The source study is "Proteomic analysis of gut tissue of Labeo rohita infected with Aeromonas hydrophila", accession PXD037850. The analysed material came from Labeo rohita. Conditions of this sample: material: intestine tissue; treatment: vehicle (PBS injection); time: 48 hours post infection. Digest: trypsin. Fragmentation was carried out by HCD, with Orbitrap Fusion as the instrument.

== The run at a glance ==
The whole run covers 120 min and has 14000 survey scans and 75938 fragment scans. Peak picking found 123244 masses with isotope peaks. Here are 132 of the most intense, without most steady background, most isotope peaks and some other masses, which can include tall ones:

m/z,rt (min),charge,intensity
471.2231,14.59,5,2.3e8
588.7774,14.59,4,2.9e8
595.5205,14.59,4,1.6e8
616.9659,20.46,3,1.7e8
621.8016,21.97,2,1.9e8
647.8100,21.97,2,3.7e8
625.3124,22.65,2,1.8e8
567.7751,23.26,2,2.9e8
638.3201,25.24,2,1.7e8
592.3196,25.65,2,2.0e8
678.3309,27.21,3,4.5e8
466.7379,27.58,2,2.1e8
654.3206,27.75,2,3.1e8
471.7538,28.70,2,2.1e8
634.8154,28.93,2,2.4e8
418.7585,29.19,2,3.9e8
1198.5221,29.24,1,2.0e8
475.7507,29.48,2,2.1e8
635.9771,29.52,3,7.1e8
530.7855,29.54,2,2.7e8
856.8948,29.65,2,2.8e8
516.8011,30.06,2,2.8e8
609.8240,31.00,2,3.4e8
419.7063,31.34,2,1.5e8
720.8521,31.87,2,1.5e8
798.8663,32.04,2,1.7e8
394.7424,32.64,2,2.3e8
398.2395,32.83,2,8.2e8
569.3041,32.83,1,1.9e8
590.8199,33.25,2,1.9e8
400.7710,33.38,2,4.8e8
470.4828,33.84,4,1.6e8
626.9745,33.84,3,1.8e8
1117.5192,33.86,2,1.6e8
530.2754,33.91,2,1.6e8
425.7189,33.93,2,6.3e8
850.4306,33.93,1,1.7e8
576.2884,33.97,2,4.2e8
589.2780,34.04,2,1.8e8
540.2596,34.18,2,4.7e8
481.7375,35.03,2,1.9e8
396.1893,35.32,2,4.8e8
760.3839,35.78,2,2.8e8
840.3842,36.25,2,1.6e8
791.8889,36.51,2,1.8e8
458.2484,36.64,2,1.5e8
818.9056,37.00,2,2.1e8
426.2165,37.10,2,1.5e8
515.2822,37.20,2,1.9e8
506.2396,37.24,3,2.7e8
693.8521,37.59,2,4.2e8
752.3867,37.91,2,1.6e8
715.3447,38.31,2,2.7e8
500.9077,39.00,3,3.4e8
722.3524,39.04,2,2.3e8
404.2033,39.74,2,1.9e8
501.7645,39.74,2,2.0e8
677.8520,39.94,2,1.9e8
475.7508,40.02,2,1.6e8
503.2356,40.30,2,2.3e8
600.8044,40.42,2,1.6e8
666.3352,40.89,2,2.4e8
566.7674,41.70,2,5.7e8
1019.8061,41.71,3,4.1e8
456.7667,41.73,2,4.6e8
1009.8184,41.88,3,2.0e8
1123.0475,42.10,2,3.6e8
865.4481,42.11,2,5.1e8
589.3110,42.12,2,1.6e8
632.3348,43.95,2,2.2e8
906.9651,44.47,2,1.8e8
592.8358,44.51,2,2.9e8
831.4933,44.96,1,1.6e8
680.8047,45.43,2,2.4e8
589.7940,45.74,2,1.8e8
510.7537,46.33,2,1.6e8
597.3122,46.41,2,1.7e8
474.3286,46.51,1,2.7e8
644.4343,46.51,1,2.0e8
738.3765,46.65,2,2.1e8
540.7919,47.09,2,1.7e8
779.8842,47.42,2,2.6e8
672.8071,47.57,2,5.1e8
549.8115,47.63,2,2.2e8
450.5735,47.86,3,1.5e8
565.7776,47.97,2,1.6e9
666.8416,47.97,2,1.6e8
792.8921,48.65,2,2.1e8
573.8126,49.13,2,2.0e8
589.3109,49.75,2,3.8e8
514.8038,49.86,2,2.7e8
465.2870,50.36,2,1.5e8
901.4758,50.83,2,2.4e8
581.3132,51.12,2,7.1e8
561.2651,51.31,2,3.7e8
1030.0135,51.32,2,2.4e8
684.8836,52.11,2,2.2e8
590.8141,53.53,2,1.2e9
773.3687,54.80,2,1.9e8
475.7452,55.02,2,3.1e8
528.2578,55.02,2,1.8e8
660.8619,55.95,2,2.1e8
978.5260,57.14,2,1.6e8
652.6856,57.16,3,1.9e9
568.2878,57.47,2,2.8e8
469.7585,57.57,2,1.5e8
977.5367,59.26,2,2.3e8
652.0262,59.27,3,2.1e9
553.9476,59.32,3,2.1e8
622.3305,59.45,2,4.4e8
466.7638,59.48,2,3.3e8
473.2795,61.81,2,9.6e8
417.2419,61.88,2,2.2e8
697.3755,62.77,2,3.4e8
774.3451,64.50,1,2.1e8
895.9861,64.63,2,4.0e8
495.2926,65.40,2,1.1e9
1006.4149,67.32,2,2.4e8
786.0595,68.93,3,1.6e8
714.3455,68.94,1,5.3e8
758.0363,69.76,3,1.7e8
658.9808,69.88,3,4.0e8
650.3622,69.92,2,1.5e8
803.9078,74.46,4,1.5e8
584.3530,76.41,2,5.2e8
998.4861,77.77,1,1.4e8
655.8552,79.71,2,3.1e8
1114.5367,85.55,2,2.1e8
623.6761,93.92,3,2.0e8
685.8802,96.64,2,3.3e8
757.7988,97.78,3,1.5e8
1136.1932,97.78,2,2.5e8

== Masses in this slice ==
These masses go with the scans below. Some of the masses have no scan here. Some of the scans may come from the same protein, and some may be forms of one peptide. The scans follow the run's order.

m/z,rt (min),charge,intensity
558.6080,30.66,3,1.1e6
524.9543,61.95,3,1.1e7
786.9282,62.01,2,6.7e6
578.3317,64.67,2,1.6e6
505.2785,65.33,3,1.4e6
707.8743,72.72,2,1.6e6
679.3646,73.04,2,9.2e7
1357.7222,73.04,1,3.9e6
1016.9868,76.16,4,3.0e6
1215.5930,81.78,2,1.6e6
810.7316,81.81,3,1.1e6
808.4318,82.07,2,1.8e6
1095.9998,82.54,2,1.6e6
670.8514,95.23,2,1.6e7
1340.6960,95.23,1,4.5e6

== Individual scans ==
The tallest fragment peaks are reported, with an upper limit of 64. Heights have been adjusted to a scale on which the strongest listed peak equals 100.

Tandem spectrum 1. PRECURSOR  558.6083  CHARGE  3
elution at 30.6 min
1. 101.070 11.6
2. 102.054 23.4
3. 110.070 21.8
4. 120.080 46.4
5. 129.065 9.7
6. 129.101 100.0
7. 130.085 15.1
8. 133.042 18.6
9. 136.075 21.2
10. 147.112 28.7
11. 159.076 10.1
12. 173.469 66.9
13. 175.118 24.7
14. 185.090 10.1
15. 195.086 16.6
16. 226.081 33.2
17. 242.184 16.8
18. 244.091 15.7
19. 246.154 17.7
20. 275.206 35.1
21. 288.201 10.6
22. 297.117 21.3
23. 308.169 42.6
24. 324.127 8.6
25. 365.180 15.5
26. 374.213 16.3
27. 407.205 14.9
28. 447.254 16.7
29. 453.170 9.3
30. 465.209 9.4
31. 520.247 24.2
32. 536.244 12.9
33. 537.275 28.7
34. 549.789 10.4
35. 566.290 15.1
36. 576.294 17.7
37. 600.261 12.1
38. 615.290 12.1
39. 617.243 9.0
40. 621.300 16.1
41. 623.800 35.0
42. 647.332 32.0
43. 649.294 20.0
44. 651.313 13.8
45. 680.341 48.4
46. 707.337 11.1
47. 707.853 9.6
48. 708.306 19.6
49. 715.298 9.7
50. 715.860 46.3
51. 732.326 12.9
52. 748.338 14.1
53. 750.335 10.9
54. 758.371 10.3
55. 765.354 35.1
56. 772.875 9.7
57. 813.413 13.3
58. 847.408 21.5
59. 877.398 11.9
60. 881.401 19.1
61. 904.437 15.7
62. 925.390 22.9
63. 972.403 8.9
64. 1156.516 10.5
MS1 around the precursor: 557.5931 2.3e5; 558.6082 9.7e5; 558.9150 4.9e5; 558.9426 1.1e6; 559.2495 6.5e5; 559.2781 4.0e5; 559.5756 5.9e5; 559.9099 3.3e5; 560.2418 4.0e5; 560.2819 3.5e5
Ions assigned:
147.112	y1 +K
275.206	y2 +K
447.254	y4 +GD
576.294	y5 +E
647.332	y6 +A
904.437	y8 +EQ
566.290	y10++ +RA
623.800	y11++ +D
680.341	y12++ +L
715.860	y13++ +A
772.875	y14++ +N
244.091	b2 +EN
129.101	y1-H2O
130.085	y1-NH3
615.290	y11-NH3++
226.081	b2-H2O
297.117	b3-H2O
881.401	b8-H2O
102.054	a1
101.070	immonium Q
Putative peptide: ENALDRAEQAEGDKK, 99%
Protein: Serine beta-lactamase mitochondrial isoform X1 (ROHU_021114, A0A498MZD1)

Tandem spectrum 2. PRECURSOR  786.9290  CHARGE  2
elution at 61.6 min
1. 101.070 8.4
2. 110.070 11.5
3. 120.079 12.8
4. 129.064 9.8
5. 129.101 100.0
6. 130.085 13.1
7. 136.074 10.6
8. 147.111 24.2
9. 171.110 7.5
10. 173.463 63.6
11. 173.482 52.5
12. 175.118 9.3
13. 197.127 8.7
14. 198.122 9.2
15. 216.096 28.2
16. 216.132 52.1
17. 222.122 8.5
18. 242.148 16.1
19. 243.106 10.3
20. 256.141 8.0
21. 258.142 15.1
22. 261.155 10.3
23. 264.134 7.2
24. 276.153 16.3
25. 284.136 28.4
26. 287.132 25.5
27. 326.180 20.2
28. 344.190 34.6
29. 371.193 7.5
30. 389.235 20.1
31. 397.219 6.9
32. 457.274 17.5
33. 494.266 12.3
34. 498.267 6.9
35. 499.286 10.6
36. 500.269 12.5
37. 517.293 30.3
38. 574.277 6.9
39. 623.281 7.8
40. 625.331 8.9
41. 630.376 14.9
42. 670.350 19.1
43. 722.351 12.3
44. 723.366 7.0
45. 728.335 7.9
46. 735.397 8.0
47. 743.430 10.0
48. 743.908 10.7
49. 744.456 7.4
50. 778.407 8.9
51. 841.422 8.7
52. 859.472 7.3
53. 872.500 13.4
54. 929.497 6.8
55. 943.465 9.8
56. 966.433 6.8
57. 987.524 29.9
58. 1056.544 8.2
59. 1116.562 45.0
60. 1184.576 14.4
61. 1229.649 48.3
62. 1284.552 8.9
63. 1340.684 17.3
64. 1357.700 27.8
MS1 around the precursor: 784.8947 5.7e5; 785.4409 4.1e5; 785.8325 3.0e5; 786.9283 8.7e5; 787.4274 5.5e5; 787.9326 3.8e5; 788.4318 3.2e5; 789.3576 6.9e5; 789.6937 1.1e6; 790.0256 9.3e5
Ions assigned:
147.111	y1 +K
276.153	y2 +E
389.235	y3 +L
517.293	y4 +Q
630.376	y5 +I
872.500	y7 +EL
987.524	y8 +D
494.266	y8++
1116.562	y9 +E
1229.649	y10 +L
1357.700	y11 +Q
216.132	b2 +SK
344.190	b3 +Q
457.274	b4 +L
943.465	b8
1056.544	b9 +I
129.101	y1-H2O
130.085	y1-NH3
258.142	y2-H2O
499.286	y4-H2O
500.269	y4-NH3
1340.684	y11-NH3
670.350	y11-H2O++
198.122	b2-H2O
326.180	b3-H2O
778.407	precursor-NH3++
242.148	internal QL
101.070	immonium Q
Putative peptide: SKQLEDELIQLEK, 99%
Protein: Serine beta-lactamase mitochondrial isoform X1 (ROHU_021114, A0A498MZD1)

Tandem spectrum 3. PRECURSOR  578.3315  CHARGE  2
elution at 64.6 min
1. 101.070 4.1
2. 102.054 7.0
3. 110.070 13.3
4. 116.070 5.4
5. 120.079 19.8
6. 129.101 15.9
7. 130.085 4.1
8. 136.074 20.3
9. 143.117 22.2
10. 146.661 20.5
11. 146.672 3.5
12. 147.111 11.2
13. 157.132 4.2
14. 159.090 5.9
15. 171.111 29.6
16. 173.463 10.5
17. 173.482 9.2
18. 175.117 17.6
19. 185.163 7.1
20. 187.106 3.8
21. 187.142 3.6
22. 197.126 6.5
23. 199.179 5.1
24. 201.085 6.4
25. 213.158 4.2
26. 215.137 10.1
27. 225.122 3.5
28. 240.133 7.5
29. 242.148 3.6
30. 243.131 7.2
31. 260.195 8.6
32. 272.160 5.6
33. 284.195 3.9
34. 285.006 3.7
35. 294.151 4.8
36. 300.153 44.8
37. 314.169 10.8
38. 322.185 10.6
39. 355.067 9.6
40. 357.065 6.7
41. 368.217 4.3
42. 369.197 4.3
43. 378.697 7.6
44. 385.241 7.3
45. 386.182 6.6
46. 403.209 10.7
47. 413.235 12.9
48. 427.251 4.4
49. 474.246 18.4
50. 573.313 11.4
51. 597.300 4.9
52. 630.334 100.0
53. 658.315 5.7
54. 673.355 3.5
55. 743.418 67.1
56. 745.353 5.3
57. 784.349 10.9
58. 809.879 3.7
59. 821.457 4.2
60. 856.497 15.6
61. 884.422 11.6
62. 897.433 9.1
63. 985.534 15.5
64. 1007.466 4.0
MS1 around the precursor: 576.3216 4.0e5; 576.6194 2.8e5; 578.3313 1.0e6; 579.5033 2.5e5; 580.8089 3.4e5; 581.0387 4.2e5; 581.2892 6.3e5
Ions assigned:
175.117	y1 +R
403.209	y3 +PM
474.246	y4 +A
573.313	y5 +V
630.334	y6 +G
743.418	y7 +L
856.497	y8 +I
985.534	y9 +E
171.111	b2 +VA
300.153	b3 +E
413.235	b4 +I
386.182	y3-NH3
143.117	a2
272.160	a3
385.241	a4
201.085	internal AE
215.137	internal EI-CO
225.122	internal EI-H2O
243.131	internal EI
284.195	internal ILG
314.169	internal AEI
427.251	internal AEIL
102.054	immonium E
Putative peptide: VAEILGVAPMR, 99%
Protein: NADH dehydrogenase [ubiquinone] flavoprotein 2, mitochondrial (H4Q32_004584, A0ABQ8MZE7)

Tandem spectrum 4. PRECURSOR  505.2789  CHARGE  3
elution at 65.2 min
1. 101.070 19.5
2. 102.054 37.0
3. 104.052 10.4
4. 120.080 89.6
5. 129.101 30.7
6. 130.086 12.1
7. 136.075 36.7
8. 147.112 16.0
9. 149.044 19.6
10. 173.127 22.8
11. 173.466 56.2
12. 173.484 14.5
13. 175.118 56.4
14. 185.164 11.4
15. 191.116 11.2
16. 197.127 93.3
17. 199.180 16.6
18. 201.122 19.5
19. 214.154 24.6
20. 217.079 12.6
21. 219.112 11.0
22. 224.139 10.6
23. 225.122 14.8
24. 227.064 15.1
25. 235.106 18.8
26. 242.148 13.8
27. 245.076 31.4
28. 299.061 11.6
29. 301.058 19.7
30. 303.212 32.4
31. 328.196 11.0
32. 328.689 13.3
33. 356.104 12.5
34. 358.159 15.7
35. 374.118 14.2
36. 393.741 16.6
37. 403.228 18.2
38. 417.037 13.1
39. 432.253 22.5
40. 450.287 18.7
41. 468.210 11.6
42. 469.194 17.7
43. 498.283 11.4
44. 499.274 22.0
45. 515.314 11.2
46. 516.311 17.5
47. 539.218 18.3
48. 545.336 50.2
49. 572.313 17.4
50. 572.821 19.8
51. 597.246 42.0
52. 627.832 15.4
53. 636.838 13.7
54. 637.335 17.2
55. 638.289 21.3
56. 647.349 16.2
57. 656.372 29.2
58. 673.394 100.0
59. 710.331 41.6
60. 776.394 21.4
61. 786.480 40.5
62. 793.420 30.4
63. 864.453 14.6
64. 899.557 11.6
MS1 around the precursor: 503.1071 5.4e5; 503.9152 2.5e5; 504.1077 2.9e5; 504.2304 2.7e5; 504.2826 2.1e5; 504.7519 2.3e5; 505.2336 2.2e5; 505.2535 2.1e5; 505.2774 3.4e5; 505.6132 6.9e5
Ions assigned:
175.118	y1 +R
303.212	y2 +K
432.253	y3 +E
545.336	y4 +L
673.394	y5 +Q
786.480	y6 +I
393.741	y6++
899.557	y7 +L
450.287	y7++
572.313	y9++ +DE
636.838	y10++ +E
242.148	b2 +QL
656.372	y5-NH3
328.196	y5-H2O++
328.689	y5-NH3++
627.832	y10-H2O++
224.139	b2-H2O
225.122	b2-NH3
468.210	b4-H2O
469.194	b4-NH3
597.246	b5-H2O
710.331	b6-H2O
101.070	a1
214.154	a2
499.274	precursor-H2O+++
217.079	internal ED-CO
227.064	internal ED-H2O
245.076	internal ED
356.104	internal EDE-H2O
358.159	internal LED
374.118	internal EDE
102.054	immonium E
637.335	y10++ isotope
Putative peptide: QLEDELIQLEKR, 99%
Protein: Serine beta-lactamase mitochondrial isoform X1 (ROHU_021114, A0A498MZD1)

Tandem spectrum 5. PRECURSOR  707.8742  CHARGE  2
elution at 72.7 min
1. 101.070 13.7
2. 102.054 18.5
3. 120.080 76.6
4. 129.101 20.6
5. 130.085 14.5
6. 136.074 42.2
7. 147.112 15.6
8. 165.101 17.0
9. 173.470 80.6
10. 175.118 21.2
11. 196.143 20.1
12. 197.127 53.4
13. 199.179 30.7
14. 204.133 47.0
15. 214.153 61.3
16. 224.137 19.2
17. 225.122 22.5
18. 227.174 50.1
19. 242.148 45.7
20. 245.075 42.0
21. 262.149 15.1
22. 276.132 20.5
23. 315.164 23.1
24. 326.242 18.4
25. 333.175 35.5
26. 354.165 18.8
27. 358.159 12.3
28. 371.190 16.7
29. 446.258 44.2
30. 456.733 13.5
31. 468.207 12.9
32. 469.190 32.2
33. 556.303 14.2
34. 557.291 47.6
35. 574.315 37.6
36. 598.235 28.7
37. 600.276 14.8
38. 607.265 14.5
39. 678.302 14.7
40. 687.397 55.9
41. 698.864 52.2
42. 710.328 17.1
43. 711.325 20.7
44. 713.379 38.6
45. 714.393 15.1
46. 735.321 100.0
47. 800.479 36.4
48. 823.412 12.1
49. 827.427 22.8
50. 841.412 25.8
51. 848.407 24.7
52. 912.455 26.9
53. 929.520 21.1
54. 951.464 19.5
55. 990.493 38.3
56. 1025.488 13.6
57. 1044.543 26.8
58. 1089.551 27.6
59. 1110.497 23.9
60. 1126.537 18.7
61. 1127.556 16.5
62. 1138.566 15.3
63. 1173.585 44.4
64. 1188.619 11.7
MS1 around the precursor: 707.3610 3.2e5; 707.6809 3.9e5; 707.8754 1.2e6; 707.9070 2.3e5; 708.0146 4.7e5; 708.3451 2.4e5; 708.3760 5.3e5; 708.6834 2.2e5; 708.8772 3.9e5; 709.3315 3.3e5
Compared with scan 4, the neutral mass is about 99.08 Da lighter. Shared peaks include scan 4's b2. Moved by the same mass: scan 4's y3 to 333.175 (y2 here), y4 to 446.258 (y3 here), y5 to 574.315 (y4 here), y6 to 687.397 (y5 here), y7 to 800.479 (y6 here).
Ions assigned:
147.112	y1 +K
333.175	y2 +E(+57.02)
446.258	y3 +L
574.315	y4 +Q
687.397	y5 +I
800.479	y6 +L
929.520	y7 +E
1044.543	y8 +D
1173.585	y9 +E
242.148	b2 +QL
371.190	b3 +E
841.412	b7
129.101	y1-H2O
130.085	y1-NH3
315.164	y2-H2O
556.303	y4-H2O
557.291	y4-NH3
224.137	b2-H2O
225.122	b2-NH3
354.165	b3-NH3
468.207	b4-H2O
469.190	b4-NH3
598.235	b5-NH3
710.328	b6-H2O
823.412	b7-H2O
951.464	b8-H2O
101.070	a1
214.153	a2
698.864	precursor-H2O++
199.179	internal LI-CO
227.174	internal LI
245.075	internal ED
358.159	internal LED
102.054	immonium E
Putative peptide: QLEDELIQLE(+57.02)K, 75%
Protein: Serine beta-lactamase mitochondrial isoform X1 (ROHU_021114, A0A498MZD1), if the peptide is right

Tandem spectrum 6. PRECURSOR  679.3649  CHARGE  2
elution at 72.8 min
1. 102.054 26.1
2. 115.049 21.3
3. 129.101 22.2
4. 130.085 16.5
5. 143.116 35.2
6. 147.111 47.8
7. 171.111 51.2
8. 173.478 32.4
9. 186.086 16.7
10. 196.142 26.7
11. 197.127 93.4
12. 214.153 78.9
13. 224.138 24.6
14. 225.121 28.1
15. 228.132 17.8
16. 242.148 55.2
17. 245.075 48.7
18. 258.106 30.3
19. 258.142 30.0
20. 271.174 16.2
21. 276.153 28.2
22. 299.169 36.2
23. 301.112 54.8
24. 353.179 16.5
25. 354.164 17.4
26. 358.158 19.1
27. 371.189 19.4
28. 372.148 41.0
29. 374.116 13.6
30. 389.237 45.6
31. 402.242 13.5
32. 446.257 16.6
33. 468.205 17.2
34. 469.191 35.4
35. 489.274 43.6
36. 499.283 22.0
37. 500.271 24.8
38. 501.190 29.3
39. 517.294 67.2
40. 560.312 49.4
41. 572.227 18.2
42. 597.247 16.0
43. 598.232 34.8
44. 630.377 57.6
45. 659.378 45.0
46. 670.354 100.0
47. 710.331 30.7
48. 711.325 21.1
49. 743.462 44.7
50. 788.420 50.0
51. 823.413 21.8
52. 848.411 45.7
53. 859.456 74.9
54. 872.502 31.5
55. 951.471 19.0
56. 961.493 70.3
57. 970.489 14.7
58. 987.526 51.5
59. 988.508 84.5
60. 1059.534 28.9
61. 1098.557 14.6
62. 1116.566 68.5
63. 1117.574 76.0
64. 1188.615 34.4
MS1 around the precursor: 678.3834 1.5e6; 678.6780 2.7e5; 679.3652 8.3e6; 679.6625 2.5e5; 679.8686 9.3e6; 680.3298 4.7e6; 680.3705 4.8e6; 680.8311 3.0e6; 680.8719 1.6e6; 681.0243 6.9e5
Against scan 4, this peptide measures about 156.10 Da lighter. The peaks in common include scan 4's b2. Moved by the same mass: scan 4's y2 to 147.111 (y1 here), y3 to 276.153 (y2 here), y4 to 389.237 (y3 here), y5 to 517.294 (y4 here), y6 to 630.377 (y5 here).
Ions assigned:
147.111	y1 +K
276.153	y2 +E
389.237	y3 +L
517.294	y4 +Q
630.377	y5 +I
743.462	y6 +L
872.502	y7 +E
987.526	y8 +D
1116.566	y9 +E
242.148	b2 +QL
371.189	b3 +E
129.101	y1-H2O
130.085	y1-NH3
258.142	y2-H2O
499.283	y4-H2O
500.271	y4-NH3
1098.557	y9-H2O
224.138	b2-H2O
225.121	b2-NH3
353.179	b3-H2O
354.164	b3-NH3
468.205	b4-H2O
469.191	b4-NH3
597.247	b5-H2O
598.232	b5-NH3
710.331	b6-H2O
823.413	b7-H2O
951.471	b8-H2O
214.153	a2
670.354	precursor-H2O++
245.075	internal ED
358.158	internal LED
374.116	internal EDE
102.054	immonium E
1117.574	y9 isotope
Putative peptide: QLEDELIQLEK, 99%
Protein: Serine beta-lactamase mitochondrial isoform X1 (ROHU_021114, A0A498MZD1)
Apparently also in the isolation window: VAAGVLC(+57.02)ELALDK, charge 2, m/z 679.87; its peaks: b2 171.111, b4 299.169, y4 446.257, y7 848.411, y8 961.493, y11 1188.615

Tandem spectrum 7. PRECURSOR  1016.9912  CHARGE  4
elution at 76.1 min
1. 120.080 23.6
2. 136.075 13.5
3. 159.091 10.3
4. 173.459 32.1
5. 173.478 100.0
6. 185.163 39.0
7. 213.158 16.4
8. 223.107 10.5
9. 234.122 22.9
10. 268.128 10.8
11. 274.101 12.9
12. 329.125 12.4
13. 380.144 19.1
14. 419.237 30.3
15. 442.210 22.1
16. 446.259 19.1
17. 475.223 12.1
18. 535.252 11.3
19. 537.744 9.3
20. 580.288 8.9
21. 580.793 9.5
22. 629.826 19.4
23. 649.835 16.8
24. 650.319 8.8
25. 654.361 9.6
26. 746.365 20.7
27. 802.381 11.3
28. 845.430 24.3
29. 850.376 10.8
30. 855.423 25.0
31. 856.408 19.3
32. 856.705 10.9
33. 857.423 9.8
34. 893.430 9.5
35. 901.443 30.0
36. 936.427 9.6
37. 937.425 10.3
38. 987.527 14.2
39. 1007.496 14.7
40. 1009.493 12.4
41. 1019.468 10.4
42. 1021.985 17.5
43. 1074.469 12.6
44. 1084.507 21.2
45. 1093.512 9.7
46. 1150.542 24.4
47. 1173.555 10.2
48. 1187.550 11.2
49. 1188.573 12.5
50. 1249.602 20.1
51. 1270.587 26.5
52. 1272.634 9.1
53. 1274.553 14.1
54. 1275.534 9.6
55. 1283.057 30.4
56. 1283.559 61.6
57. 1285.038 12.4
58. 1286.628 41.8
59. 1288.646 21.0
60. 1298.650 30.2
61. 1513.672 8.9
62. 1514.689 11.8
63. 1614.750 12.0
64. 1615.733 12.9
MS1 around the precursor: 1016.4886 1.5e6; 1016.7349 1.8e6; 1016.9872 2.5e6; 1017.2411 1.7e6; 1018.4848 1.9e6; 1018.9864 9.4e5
Ions assigned: none made
Putative peptide: not identified

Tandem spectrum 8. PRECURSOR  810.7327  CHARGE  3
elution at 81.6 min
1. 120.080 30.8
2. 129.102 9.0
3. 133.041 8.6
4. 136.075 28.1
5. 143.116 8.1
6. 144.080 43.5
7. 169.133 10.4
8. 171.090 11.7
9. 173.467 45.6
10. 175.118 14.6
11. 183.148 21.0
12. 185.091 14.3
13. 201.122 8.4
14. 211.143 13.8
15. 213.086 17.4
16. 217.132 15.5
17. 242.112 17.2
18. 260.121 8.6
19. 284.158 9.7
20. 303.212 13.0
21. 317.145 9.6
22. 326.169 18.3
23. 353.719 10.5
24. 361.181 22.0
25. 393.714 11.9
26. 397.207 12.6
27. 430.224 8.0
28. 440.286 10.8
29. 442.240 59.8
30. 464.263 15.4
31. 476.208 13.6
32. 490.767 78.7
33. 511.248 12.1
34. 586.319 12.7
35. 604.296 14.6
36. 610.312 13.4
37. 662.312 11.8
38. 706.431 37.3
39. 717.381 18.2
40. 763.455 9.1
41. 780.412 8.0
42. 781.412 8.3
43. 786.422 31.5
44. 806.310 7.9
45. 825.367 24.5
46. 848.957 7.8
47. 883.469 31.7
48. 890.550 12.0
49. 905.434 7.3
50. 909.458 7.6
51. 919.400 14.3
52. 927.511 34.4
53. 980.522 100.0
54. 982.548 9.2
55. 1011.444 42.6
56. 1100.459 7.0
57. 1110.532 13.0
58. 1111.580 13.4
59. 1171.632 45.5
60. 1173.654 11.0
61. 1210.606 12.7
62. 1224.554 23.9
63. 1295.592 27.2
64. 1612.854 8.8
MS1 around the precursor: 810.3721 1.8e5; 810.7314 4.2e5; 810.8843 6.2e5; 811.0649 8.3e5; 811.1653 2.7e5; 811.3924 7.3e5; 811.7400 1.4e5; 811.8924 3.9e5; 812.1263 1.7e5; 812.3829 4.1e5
Ions assigned:
175.118	y1 +R
786.422	y8
393.714	y8++
883.469	y9 +P
442.240	y9++
980.522	y10 +P
490.767	y10++
1210.606	y12 +TE
806.310	b8
919.400	b9 +L
120.080	immonium F
133.041	immonium C(cam)
Putative peptide: FSC(+57.02)EPAGGLTSLTEPPPGPGFGVR, 90%
Protein: NADH dehydrogenase [ubiquinone] flavoprotein 2, mitochondrial (H4Q32_004584, A0ABQ8MZE7)

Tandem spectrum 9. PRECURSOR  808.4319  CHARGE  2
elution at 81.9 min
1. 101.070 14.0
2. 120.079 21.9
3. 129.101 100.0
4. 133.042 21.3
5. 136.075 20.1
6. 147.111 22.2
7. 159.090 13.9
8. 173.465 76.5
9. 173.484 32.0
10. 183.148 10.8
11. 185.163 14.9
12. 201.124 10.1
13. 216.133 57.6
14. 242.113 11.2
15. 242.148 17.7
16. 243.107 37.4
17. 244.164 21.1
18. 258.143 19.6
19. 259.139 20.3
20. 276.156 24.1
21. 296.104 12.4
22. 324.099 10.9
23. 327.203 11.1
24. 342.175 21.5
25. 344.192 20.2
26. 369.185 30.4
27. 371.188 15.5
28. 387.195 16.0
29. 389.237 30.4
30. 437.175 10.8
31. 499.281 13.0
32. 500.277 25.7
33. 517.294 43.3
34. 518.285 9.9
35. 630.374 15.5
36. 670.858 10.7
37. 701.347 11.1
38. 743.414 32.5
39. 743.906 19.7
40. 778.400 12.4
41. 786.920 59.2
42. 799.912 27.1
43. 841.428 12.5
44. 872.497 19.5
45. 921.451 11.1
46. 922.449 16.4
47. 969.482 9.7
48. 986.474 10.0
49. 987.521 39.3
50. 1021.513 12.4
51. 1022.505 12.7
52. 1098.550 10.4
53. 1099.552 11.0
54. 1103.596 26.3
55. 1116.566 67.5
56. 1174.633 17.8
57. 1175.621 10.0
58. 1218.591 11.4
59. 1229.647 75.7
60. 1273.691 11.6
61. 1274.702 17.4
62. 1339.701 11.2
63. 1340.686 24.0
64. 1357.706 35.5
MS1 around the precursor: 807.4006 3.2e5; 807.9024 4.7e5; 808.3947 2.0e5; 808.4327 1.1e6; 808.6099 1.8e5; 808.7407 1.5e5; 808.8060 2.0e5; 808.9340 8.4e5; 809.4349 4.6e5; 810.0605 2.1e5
Relative to scan 2, this peptide measures about 43.01 Da heavier. Recurring here: that scan's y3, y4, y5, y7, y8, y9, y10 and y11. Moved by the same mass: scan 2's b2 to 259.139, b3 to 387.195, b4 to 500.277, b8 to 986.474, b9 to 1099.552.
Ions assigned:
147.111	y1 +K
276.156	y2 +E
389.237	y3 +L
517.294	y4 +Q
630.374	y5 +I
872.497	y7 +EL
987.521	y8 +D
1116.566	y9 +E
1229.647	y10 +L
1357.706	y11 +Q
743.414	y12++ +K
259.139	b2 +(+43.01)-SK
387.195	b3 +Q
500.277	b4 +L
986.474	b8
1099.552	b9 +I
1340.686	b11 +QL
670.858	b11++
129.101	y1-H2O
258.143	y2-H2O
499.281	y4-H2O
1098.550	y9-H2O
1339.701	y11-H2O
242.113	b2-NH3
369.185	b3-H2O
799.912	precursor-NH3++
242.148	internal QL
371.188	internal QLE
101.070	immonium Q
Putative peptide: (+43.01)-SKQLEDELIQLEK, 80%
Protein: Serine beta-lactamase mitochondrial isoform X1 (ROHU_021114, A0A498MZD1), if the peptide is right

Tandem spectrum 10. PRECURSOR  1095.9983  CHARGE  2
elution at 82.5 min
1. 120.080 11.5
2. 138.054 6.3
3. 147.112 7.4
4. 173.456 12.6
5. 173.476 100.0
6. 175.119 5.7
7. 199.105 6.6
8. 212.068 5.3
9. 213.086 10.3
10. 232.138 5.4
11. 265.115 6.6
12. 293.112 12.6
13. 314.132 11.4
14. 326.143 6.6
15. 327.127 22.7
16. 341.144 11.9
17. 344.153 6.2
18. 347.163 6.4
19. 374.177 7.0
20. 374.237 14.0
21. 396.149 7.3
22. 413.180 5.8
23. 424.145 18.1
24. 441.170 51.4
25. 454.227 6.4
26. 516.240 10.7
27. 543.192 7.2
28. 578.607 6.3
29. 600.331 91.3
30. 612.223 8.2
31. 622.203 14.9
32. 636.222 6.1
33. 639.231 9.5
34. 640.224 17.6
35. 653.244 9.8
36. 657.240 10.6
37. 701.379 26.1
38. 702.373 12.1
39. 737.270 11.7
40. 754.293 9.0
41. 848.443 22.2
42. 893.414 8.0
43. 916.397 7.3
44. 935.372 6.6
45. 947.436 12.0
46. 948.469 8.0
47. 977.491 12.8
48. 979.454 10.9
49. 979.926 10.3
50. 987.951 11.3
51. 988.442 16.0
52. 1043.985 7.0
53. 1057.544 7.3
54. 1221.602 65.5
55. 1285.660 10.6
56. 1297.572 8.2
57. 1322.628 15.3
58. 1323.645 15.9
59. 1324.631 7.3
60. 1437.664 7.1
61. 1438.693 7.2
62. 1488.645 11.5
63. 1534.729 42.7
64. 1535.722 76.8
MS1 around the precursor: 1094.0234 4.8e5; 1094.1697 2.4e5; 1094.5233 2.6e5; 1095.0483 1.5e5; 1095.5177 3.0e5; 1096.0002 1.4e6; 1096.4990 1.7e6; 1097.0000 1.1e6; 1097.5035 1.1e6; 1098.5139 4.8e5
Ions assigned:
147.112	y1 +K
374.237	y3 +NL
600.331	y5 +PE
701.379	y6 +T
848.443	y7 +F
977.491	y8 +E
1221.602	y10 +PF
1437.664	y12 +DT
1534.729	y13 +P
987.951	y17++
314.132	b3 +DTP
543.192	b5 +DN
657.240	b6 +N
754.293	b7 +P
639.231	b6-H2O
640.224	b6-NH3
737.270	b7-NH3
326.143	internal NNP
327.127	internal PDN
341.144	internal PEN
441.170	internal PDNN
454.227	internal PENL
653.244	internal PDNNPD
120.080	immonium F
1535.722	y13 isotope
Putative peptide: DTPDNNPDTPFEFTPENLK, 99%
Protein: NADH dehydrogenase [ubiquinone] flavoprotein 2, mitochondrial (H4Q32_004584, A0ABQ8MZE7)

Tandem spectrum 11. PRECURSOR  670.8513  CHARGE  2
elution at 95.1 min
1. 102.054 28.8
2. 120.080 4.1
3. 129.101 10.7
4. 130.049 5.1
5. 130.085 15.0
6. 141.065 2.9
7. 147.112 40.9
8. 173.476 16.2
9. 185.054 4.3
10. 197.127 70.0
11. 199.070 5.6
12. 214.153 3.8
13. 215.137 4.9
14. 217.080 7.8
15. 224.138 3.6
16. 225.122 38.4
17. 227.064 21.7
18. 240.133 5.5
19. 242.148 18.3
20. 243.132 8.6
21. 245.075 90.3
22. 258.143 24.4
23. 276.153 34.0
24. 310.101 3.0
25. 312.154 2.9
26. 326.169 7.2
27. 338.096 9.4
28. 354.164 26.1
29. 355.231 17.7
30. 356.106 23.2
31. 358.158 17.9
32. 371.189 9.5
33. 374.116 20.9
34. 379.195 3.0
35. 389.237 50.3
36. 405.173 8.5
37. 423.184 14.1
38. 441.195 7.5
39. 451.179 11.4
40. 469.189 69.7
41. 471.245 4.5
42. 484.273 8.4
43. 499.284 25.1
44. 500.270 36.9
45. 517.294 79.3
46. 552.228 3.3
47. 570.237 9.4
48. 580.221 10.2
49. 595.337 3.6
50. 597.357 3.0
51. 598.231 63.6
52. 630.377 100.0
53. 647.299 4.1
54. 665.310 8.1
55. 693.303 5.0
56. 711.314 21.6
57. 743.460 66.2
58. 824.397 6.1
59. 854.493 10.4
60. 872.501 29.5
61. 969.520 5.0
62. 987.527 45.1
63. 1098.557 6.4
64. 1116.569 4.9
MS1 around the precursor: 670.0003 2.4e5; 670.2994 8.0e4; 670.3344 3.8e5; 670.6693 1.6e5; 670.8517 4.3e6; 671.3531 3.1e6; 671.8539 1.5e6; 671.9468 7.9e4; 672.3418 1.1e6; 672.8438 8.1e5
Against scan 6, the neutral mass is about 17.03 Da lighter. The peaks in common include that scan's y2, y3, y4, y5, y6, y7, y8 and y9. Shifted by that mass: scan 6's b2 to 225.122, b3 to 354.164.
Ions assigned:
147.112	y1 +K
276.153	y2 +E
389.237	y3 +L
517.294	y4 +Q
630.377	y5 +I
743.460	y6 +L
872.501	y7 +E
987.527	y8 +D
1116.569	y9 +E
225.122	b2 +(-17.03)-QL
354.164	b3 +E
469.189	b4 +D
598.231	b5 +E
711.314	b6 +L
824.397	b7 +I
129.101	y1-H2O
130.085	y1-NH3
258.143	y2-H2O
499.284	y4-H2O
500.270	y4-NH3
854.493	y7-H2O
969.520	y8-H2O
1098.557	y9-H2O
451.179	b4-H2O
580.221	b5-H2O
693.303	b6-H2O
197.127	a2
326.169	a3
441.195	a4
570.237	a5
214.153	internal IQ-CO
215.137	internal LE-CO
217.080	internal ED-CO
227.064	internal ED-H2O
242.148	internal IQ
243.132	internal LE
245.075	internal ED
355.231	internal LIQ
356.106	internal EDE-H2O
358.158	internal LED
371.189	internal QLE
374.116	internal EDE
471.245	internal DELI
484.273	internal ELIQ
102.054	immonium E
Putative peptide: (-17.03)-QLEDELIQLEK, 99%
Protein: Serine beta-lactamase mitochondrial isoform X1 (ROHU_021114, A0A498MZD1)

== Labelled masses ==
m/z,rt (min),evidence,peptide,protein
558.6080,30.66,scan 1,ENALDRAEQAEGDKK,Serine beta-lactamase mitochondrial isoform X1 (A0A498MZD1)
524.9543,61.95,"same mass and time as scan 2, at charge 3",SKQLEDELIQLEK,Serine beta-lactamase mitochondrial isoform X1 (A0A498MZD1)
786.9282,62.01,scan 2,SKQLEDELIQLEK,Serine beta-lactamase mitochondrial isoform X1 (A0A498MZD1)
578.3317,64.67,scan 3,VAEILGVAPMR,"NADH dehydrogenase [ubiquinone] flavoprotein 2, mitochondrial (A0ABQ8MZE7)"
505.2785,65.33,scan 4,QLEDELIQLEKR,Serine beta-lactamase mitochondrial isoform X1 (A0A498MZD1)
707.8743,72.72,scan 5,QLEDELIQLE(+57.02)K (uncertain),"Serine beta-lactamase mitochondrial isoform X1 (A0A498MZD1), if the peptide is right"
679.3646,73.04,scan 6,QLEDELIQLEK,Serine beta-lactamase mitochondrial isoform X1 (A0A498MZD1)
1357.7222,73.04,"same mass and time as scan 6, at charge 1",QLEDELIQLEK,Serine beta-lactamase mitochondrial isoform X1 (A0A498MZD1)
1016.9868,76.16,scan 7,not assigned,-
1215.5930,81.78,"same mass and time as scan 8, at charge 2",FSC(+57.02)EPAGGLTSLTEPPPGPGFGVR,"NADH dehydrogenase [ubiquinone] flavoprotein 2, mitochondrial (A0ABQ8MZE7)"
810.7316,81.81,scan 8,FSC(+57.02)EPAGGLTSLTEPPPGPGFGVR,"NADH dehydrogenase [ubiquinone] flavoprotein 2, mitochondrial (A0ABQ8MZE7)"
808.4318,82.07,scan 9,(+43.01)-SKQLEDELIQLEK (uncertain),"Serine beta-lactamase mitochondrial isoform X1 (A0A498MZD1), if the peptide is right"
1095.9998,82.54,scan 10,DTPDNNPDTPFEFTPENLK,"NADH dehydrogenase [ubiquinone] flavoprotein 2, mitochondrial (A0ABQ8MZE7)"
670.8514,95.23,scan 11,(-17.03)-QLEDELIQLEK,Serine beta-lactamase mitochondrial isoform X1 (A0A498MZD1)
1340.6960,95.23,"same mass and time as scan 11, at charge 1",(-17.03)-QLEDELIQLEK,Serine beta-lactamase mitochondrial isoform X1 (A0A498MZD1)

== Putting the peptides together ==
- Scans 1, 2, 4, 6 and 11: 4 peptides of Serine beta-lactamase mitochondrial isoform X1 (ROHU_021114, A0A498MZD1). These scans cover residues 16-30 and 36-49 of its 663 residues. Scans 5 and 9 may belong here too.
- Scans 3, 8 and 10: 3 peptides of NADH dehydrogenase [ubiquinone] flavoprotein 2, mitochondrial (H4Q32_004584, A0ABQ8MZE7). These scans cover residues 38-67 and 176-199 of its 202 residues.